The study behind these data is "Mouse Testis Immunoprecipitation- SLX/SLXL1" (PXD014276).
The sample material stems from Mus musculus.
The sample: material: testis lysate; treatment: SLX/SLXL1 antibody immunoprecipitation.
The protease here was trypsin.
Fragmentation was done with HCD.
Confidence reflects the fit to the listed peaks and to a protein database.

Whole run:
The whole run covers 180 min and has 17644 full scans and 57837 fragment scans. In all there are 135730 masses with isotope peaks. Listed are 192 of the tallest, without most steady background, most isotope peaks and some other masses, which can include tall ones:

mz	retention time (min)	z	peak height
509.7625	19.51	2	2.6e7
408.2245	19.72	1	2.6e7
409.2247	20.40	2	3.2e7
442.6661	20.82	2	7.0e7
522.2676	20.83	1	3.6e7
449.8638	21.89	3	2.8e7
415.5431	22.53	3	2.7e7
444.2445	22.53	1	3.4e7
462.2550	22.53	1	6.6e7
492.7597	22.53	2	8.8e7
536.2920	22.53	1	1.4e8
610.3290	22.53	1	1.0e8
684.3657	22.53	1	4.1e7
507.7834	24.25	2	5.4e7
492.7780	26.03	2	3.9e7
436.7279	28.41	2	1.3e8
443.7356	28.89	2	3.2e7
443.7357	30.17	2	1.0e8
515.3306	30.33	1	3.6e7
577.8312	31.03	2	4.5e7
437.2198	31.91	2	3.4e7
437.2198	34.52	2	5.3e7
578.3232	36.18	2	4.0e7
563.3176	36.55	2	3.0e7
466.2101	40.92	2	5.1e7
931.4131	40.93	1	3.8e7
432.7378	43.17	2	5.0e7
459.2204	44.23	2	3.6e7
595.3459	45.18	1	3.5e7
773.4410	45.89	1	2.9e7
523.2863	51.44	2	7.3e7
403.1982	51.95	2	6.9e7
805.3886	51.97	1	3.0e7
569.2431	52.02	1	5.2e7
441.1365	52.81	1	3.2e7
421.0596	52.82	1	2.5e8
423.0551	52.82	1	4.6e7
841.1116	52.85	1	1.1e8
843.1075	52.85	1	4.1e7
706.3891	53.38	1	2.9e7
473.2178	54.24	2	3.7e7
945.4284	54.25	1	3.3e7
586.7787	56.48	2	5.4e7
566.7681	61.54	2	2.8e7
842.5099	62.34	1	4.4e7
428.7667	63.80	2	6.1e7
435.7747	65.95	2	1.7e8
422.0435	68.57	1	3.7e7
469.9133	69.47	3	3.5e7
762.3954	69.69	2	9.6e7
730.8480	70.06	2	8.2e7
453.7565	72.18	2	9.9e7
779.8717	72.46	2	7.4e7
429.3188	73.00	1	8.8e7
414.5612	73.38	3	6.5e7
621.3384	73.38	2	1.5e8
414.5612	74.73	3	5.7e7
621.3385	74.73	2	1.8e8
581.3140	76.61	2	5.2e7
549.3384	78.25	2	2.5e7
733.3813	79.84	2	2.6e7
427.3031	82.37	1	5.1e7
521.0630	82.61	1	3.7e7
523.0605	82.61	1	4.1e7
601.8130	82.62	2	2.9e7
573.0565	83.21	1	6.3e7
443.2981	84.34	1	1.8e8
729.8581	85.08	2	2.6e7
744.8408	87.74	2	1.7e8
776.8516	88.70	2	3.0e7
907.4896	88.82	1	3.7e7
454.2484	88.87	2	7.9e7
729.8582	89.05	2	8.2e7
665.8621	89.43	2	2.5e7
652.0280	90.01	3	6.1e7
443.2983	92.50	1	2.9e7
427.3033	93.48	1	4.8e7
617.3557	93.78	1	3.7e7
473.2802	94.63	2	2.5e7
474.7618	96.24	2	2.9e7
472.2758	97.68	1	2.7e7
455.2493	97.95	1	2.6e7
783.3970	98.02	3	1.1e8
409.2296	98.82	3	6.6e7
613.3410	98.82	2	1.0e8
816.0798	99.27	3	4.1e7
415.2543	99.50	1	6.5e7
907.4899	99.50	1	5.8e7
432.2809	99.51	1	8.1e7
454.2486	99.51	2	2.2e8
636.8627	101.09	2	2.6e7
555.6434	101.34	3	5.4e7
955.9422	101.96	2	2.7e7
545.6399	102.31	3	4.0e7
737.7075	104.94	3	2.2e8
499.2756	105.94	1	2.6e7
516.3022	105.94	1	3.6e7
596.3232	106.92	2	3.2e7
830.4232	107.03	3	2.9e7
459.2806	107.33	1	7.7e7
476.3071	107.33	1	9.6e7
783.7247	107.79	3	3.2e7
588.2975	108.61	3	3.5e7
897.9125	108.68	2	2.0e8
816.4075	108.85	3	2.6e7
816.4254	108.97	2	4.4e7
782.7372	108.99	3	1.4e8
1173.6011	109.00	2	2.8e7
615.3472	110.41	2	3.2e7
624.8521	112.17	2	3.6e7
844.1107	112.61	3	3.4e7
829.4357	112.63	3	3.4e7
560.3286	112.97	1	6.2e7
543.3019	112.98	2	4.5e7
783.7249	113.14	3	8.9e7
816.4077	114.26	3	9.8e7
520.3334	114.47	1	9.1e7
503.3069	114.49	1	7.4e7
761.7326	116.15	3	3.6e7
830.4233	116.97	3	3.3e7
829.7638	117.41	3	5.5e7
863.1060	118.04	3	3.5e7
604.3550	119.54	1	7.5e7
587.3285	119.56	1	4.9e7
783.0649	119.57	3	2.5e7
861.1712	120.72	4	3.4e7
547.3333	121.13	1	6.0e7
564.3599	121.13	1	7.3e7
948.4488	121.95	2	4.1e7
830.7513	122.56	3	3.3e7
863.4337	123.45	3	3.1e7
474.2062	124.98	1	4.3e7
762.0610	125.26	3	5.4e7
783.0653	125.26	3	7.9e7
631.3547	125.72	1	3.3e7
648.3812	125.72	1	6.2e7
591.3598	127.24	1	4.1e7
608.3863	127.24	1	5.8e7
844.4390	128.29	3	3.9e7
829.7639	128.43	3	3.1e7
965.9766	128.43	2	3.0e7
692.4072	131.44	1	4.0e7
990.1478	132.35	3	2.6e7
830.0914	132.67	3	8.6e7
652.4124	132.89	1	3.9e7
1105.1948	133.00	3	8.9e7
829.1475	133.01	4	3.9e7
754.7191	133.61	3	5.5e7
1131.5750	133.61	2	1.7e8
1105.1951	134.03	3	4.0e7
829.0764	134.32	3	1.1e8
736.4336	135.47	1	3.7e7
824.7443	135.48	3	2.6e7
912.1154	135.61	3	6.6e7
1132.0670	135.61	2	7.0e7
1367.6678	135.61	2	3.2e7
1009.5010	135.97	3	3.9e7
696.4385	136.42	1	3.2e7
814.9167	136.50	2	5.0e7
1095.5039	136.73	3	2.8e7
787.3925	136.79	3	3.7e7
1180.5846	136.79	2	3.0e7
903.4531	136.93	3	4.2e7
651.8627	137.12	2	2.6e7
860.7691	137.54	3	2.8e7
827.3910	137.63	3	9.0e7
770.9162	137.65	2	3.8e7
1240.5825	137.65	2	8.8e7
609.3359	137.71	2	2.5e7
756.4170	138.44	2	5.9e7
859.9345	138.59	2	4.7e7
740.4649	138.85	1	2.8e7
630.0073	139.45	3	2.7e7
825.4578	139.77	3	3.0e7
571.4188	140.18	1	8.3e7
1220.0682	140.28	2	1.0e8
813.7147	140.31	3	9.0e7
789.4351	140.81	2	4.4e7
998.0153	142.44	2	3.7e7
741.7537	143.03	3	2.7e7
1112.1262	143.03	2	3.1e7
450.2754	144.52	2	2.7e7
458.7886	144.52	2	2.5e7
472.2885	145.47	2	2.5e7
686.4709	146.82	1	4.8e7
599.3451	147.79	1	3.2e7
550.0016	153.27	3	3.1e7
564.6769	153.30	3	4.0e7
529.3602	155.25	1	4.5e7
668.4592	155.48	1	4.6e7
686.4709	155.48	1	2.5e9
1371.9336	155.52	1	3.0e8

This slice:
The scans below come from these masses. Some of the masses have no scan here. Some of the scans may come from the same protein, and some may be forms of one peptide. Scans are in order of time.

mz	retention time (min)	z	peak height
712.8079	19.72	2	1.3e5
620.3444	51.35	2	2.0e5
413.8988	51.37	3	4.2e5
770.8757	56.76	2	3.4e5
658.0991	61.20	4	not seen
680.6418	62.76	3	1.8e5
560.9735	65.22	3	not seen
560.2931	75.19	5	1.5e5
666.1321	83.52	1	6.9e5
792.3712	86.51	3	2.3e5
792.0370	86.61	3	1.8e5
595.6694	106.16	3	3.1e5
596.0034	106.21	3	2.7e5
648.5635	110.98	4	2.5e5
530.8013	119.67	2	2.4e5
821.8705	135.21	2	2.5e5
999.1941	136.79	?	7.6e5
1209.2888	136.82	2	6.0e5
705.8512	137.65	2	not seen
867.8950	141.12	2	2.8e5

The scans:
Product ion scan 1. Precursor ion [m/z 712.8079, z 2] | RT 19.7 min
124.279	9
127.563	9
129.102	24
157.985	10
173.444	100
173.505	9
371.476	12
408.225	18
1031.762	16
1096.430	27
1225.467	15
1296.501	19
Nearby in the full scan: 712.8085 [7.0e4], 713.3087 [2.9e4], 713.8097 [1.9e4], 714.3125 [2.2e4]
Proposed sequence: KAEGC(cam)STEEGSGGR
Probability: 0.60
Protein: Cleavage and polyadenylation specificity factor subunit 1 (Cpsf1, Q9EPU4), if the peptide is right
What each peak is:
- 1096.43: y11+
- 1296.50: y13+
- 1225.47: y12+

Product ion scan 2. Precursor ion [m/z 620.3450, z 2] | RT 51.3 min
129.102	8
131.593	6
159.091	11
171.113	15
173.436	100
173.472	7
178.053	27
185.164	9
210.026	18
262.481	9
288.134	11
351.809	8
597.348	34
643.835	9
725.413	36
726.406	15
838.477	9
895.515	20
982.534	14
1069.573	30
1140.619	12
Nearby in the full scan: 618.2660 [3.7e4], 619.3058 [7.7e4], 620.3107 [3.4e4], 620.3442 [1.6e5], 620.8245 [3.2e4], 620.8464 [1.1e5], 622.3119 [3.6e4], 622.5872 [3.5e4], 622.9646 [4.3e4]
Proposed sequence: VASSGLQSVVHR
Probability: 0.99
Protein: Casein kinase I isoform delta (Csnk1d, Q9DC28)
What each peak is:
- 725.41: y6+
- 597.35: y5+
- 1069.57: y10+
- 895.52: y8+
- 171.11: b2+
- 982.53: y9+
- 1140.62: y11+
- 838.48: y7+

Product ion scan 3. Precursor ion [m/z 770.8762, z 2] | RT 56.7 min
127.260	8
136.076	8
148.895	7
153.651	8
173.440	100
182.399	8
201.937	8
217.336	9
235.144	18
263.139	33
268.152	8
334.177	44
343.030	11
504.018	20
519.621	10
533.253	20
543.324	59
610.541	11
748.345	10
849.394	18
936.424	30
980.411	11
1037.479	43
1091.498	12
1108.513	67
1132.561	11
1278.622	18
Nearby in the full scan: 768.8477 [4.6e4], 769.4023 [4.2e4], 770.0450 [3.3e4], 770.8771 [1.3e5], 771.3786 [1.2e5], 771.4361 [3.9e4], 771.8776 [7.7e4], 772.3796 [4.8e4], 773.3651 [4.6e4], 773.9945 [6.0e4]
Proposed sequence: VYAVATSTNTPC(cam)TR
Probability: 0.99
Protein: Cleavage and polyadenylation specificity factor subunit 1 (Cpsf1, Q9EPU4)
What each peak is:
- 1108.51: y10+
- 334.18: b3+
- 1037.48: y9+
- 263.14: b2+
- 936.42: y8+
- 533.25: y4+
- 1278.62: y12+
- 849.39: y7+
- 235.14: a2+
- 1091.50: y10-NH3+
- 748.35: y6+
- 136.08: imm(Y)

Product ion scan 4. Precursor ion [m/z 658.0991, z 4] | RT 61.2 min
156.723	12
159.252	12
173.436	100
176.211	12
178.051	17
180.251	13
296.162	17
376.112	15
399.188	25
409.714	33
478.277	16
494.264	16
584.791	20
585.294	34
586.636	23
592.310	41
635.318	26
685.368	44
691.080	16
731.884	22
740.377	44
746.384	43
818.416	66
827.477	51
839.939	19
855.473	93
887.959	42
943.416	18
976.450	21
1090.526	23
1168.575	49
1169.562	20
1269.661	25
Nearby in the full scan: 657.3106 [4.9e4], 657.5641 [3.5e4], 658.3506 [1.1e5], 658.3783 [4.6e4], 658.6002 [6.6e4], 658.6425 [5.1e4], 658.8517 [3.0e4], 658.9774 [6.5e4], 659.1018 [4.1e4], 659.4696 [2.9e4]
Proposed sequence: LRGTQEVAPPTPLTPTSHTANTSPR
Probability: 0.90
Protein: Casein kinase I isoform delta (Csnk1d, Q9DC28)
What each peak is:
- 855.47: b8+
- 827.48: a8+
- 1168.58: y11+
- 740.38: y14++
- 685.37: b6+
- 746.38: y7+
- 887.96: y17++
- 592.31: y17+++
- 635.32: y12++
- 584.79: y11++
- 296.16: internal-PPT

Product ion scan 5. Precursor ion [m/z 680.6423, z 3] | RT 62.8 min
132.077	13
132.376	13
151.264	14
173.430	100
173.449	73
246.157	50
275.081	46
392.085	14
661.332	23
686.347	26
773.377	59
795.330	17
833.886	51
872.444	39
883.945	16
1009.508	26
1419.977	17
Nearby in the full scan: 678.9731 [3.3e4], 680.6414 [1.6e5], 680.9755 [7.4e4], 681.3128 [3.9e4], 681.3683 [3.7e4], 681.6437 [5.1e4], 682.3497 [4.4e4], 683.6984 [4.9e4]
Proposed sequence: NC(cam)VTDEGPASHVSPEVDAR
Probability: 0.90
Protein: Leucine-rich repeat-containing protein 36 (Lrrc36, Q3V0M2)
What each peak is:
- 773.38: y7+
- 833.89: y16++
- 246.16: y2+
- 275.08: b2+
- 872.44: y8+
- 686.35: y6+
- 1009.51: y9+
- 661.33: y13++

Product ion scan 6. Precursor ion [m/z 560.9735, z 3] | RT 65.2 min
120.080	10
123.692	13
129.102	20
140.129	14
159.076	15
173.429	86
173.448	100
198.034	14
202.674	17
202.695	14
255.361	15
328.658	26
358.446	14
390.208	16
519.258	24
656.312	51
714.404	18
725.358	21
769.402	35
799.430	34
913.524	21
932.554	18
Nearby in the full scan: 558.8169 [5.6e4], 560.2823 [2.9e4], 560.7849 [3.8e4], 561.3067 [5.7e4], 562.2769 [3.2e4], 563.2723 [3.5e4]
Proposed sequence: RLEETVALLHESQR
Probability: 0.90
Protein: Leucine-rich repeat-containing protein 36 (Lrrc36, Q3V0M2)
What each peak is:
- 656.31: y5+
- 769.40: y6+
- 799.43: b7+
- 328.66: y5++
- 519.26: y4+
- 390.21: y3+

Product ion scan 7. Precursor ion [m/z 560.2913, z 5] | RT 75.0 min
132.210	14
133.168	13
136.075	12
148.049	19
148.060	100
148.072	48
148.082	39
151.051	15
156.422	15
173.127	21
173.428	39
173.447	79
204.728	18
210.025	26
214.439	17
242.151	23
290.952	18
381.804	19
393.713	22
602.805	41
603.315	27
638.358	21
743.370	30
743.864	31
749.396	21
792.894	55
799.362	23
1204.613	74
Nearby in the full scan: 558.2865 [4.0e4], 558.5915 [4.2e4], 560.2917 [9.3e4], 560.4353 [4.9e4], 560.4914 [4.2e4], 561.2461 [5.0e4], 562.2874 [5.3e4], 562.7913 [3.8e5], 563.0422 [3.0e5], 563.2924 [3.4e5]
Proposed sequence: IQQLEGTAATSIVSGHPSHTHDELLR
Probability: 0.60
Protein: Leucine-rich repeat-containing protein 36 (Lrrc36, Q3V0M2), if the peptide is right
What each peak is:
- 1204.61: y10+
- 792.89: y14++
- 602.81: y10++
- 743.37: y13++
- 242.15: b2+

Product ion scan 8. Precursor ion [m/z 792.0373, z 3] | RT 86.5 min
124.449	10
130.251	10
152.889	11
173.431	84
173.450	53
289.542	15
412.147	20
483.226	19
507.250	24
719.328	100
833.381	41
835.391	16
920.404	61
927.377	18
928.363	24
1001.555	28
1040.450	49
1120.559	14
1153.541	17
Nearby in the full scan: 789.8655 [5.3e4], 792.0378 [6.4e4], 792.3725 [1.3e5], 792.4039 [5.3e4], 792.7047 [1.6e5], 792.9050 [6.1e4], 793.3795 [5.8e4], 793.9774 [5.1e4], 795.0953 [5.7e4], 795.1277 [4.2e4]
Proposed sequence: ATTSHPC(cam)GDLLTSLSNPDSSTGR
Probability: 0.90
Protein: Leucine-rich repeat-containing protein 36 (Lrrc36, Q3V0M2)
What each peak is:
- 719.33: y7+
- 920.40: y9+
- 1040.45: b10+
- 833.38: y8+
- 507.25: y5+
- 927.38: b9+
- 1153.54: b11+

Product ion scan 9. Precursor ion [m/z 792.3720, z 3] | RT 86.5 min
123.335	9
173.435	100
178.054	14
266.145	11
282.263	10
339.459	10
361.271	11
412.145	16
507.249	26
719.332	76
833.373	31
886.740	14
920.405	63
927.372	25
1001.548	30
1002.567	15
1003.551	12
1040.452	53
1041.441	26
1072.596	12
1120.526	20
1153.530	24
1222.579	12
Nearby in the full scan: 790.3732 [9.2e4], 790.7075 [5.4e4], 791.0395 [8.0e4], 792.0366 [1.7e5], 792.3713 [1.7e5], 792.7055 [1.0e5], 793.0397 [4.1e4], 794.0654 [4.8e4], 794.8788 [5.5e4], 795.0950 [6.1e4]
Proposed sequence: ATTSHPC(cam)GDLLTSLSNPDSSTGR selected as M+1
Probability: 0.90
Protein: Leucine-rich repeat-containing protein 36 (Lrrc36, Q3V0M2)
What each peak is:
- 719.33: y7+
- 920.41: y9+
- 1040.45: b10+
- 833.37: y8+
- 507.25: y5+
- 927.37: b9+
- 1153.53: b11+
- 1120.53: y11+

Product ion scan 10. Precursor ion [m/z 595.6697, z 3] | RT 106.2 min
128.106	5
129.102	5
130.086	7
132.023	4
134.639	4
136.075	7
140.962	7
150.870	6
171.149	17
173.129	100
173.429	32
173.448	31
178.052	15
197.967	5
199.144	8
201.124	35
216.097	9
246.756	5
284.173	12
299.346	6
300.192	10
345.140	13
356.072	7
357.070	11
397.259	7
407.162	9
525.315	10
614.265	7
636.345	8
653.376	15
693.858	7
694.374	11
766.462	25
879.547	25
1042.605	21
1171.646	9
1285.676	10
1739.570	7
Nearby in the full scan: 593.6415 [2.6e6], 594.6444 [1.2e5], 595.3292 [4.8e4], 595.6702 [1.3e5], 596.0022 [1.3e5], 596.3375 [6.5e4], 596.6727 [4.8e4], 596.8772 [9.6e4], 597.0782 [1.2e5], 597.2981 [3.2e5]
Proposed sequence: SLVVTNEYLLQQLHK
Probability: 0.99
Protein: Leucine-rich repeat-containing protein 36 (Lrrc36, Q3V0M2)
What each peak is:
- 173.13: a2+
- 201.12: b2+
- 766.46: y6+
- 879.55: y7+
- 1042.61: y8+
- 171.15: internal-VV-CO
- 653.38: y5+
- 345.14: internal-TNE
- 284.17: y2+
- 525.32: y4+
- 300.19: b3+
- 1285.68: y10+
- 1171.65: y9+
- 216.10: internal-TN
- 636.35: y5-NH3+
- 199.14: internal-VV
- 136.08: imm(Y)
- 397.26: y3+
- 130.09: y1-NH3+
- 129.10: y1-H2O+

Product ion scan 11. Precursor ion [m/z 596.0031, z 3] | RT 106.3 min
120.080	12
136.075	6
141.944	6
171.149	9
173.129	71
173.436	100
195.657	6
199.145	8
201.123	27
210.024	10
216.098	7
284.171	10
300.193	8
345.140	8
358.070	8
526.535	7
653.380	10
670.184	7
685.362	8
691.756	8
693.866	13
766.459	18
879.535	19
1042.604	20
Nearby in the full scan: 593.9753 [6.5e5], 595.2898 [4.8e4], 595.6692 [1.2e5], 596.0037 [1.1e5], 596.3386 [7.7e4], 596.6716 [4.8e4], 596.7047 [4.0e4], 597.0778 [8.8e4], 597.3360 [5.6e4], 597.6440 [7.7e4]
Proposed sequence: SLVVTNEYLLQQLHK selected as M+1
Probability: 0.99
Protein: Leucine-rich repeat-containing protein 36 (Lrrc36, Q3V0M2)
What each peak is:
- 173.13: a2+
- 201.12: b2+
- 1042.60: y8+
- 879.54: y7+
- 766.46: y6+
- 693.87: y11++
- 284.17: y2+
- 653.38: y5+
- 171.15: internal-VV-CO
- 685.36: y11-NH3++
- 199.15: internal-VV
- 345.14: internal-TNE
- 300.19: b3+
- 216.10: internal-TN
- 136.08: imm(Y)

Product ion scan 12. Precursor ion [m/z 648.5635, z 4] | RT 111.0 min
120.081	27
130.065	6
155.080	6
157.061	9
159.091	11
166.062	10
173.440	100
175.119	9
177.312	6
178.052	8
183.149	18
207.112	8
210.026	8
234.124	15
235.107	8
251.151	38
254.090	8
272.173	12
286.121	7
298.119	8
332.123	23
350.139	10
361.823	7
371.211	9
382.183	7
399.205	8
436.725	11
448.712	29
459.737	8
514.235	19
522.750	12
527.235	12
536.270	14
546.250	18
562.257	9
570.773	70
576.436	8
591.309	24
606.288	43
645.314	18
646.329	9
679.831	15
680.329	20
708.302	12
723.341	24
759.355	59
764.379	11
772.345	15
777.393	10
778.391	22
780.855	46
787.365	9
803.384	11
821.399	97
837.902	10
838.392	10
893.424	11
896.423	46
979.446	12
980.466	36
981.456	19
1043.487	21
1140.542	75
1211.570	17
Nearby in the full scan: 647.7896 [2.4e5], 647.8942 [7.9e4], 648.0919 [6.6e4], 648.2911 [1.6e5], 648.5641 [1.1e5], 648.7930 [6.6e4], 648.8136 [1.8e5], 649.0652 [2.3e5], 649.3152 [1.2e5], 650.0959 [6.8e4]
Proposed sequence: LHPMGIDGPIDSFAPFHNVNC(cam)PR
Probability: 0.99
Protein: Cleavage and polyadenylation specificity factor subunit 1 (Cpsf1, Q9EPU4)
What each peak is:
- 821.40: b8+
- 1140.54: y9+
- 570.77: y9++
- 759.36: y6+
- 896.42: y7+
- 780.86: y13++
- 606.29: y10++
- 251.15: b2+
- 448.71: y7++
- 120.08: imm(F)
- 723.34: y12++
- 1043.49: y8+
- 680.33: y11++ iso1
- 514.24: internal-PMGID
- 546.25: y4+
- 645.31: y5+
- 1211.57: y10+
- 679.83: y11++
- 772.35: y13-NH3++
- 536.27: b5+
- 272.17: y2+
- 764.38: b7+
- 803.38: b8-H2O+
- 562.26: y9-NH3++
- 175.12: y1+
- 399.21: internal-PMGI
- 207.11: internal-SF-CO
- 235.11: internal-SF
- 286.12: internal-PMG
- 155.08: internal-GP

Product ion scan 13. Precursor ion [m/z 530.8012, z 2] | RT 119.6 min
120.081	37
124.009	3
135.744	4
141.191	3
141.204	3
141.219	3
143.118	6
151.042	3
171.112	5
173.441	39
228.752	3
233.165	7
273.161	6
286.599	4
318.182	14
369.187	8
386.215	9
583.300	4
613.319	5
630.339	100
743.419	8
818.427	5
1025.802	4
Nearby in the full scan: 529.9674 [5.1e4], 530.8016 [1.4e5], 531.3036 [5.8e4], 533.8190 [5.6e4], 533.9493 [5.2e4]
Proposed sequence: GLFIPFPNR
Probability: 0.99
Protein: Leucine-rich repeat-containing protein 36 (Lrrc36, Q3V0M2)
What each peak is:
- 630.34: y5+
- 120.08: imm(F)
- 318.18: b3+
- 386.22: y3+
- 743.42: y6+
- 369.19: y3-NH3+
- 143.12: a2+
- 171.11: b2+

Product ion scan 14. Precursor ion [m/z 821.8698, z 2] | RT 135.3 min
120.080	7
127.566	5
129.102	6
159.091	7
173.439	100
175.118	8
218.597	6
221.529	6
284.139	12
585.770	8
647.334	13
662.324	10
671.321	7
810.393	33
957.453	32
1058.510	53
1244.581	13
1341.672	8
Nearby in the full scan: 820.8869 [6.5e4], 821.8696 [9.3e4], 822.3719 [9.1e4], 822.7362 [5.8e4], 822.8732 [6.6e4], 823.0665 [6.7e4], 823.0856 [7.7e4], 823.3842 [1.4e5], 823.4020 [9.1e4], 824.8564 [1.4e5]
Proposed sequence: not identified

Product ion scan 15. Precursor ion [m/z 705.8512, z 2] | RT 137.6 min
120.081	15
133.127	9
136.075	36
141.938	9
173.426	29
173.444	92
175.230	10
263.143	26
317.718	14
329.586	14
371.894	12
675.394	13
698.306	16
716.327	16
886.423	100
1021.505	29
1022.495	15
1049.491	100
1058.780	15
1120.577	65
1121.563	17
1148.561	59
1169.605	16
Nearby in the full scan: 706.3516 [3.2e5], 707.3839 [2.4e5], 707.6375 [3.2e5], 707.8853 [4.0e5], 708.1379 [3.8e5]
Proposed sequence: RDDLESLGYVLM
Probability: 0.90
Protein: Casein kinase I isoform delta (Csnk1d, Q9DC28) (or a close relative)
What each peak is:
- 886.42: b8+
- 1049.49: b9+
- 1148.56: b10+
- 136.08: imm(Y)
- 263.14: y2+
- 1121.56: y10-H2O+
- 716.33: b6+
- 698.31: b6-H2O+

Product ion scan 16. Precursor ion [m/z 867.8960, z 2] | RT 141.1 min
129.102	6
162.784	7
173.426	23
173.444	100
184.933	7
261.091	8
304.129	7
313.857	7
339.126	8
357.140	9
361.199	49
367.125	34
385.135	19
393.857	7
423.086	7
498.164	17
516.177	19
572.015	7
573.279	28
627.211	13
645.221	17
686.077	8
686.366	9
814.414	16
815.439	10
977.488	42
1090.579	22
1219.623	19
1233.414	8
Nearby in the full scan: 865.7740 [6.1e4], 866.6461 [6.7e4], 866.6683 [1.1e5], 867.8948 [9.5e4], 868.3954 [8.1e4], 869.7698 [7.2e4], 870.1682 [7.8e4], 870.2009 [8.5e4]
Proposed sequence: EN(-nh3)GTMEIYQLPDWR
Probability: 0.70
Protein: Cleavage and polyadenylation specificity factor subunit 1 (Cpsf1, Q9EPU4), if the peptide is right
What each peak is:
- 361.20: y2+
- 977.49: y7+
- 367.13: b4-H2O+
- 573.28: y4+
- 1090.58: y8+
- 385.14: b4+
- 516.18: b5+
- 1219.62: y9+
- 498.16: b5-H2O+
- 645.22: b6+
- 814.41: y6+
- 627.21: b6-H2O+
- 357.14: a4+
- 686.37: y5+
- 261.09: internal-ME

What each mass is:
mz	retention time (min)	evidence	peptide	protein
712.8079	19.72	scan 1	KAEGC(cam)STEEGSGGR (uncertain)	Cpsf1, if the peptide is right
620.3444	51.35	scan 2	VASSGLQSVVHR	Csnk1d
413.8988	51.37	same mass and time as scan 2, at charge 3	VASSGLQSVVHR	Csnk1d
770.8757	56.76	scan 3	VYAVATSTNTPC(cam)TR	Cpsf1
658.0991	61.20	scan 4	LRGTQEVAPPTPLTPTSHTANTSPR	Csnk1d
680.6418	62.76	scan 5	NC(cam)VTDEGPASHVSPEVDAR	Lrrc36
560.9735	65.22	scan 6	RLEETVALLHESQR	Lrrc36
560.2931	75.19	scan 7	IQQLEGTAATSIVSGHPSHTHDELLR (uncertain)	Lrrc36, if the peptide is right
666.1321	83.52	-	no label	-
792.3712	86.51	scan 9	ATTSHPC(cam)GDLLTSLSNPDSSTGR selected as M+1	Lrrc36
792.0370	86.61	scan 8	ATTSHPC(cam)GDLLTSLSNPDSSTGR	Lrrc36
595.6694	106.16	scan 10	SLVVTNEYLLQQLHK	Lrrc36
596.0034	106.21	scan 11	SLVVTNEYLLQQLHK selected as M+1	Lrrc36
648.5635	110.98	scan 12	LHPMGIDGPIDSFAPFHNVNC(cam)PR	Cpsf1
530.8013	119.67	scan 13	GLFIPFPNR	Lrrc36
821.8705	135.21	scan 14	no label	-
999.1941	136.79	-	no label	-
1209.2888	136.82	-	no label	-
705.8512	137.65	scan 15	RDDLESLGYVLM	Csnk1d (or a close relative)
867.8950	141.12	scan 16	EN(-nh3)GTMEIYQLPDWR (uncertain)	Cpsf1, if the peptide is right

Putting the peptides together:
- Scans 2, 4 and 15: 3 peptides of Casein kinase I isoform delta (Csnk1d, Q9DC28). These scans cover residues 193-204, 334-358 and 404-415 of its 415 residues. 1 of the peptides could also come from a close relative.
- Scans 3 and 12: 2 peptides of Cleavage and polyadenylation specificity factor subunit 1 (Cpsf1, Q9EPU4). These scans cover residues 961-983 and 1031-1044 of its 1441 residues. Scans 1 and 16 may belong here too.
- Scans 5, 6, 8, 9, 10, 11 and 13: 5 peptides of Leucine-rich repeat-containing protein 36 (Lrrc36, Q3V0M2). These scans cover residues 171-189, 197-205, 370-392 and 668-696 of its 755 residues. Scan 7 may belong here too.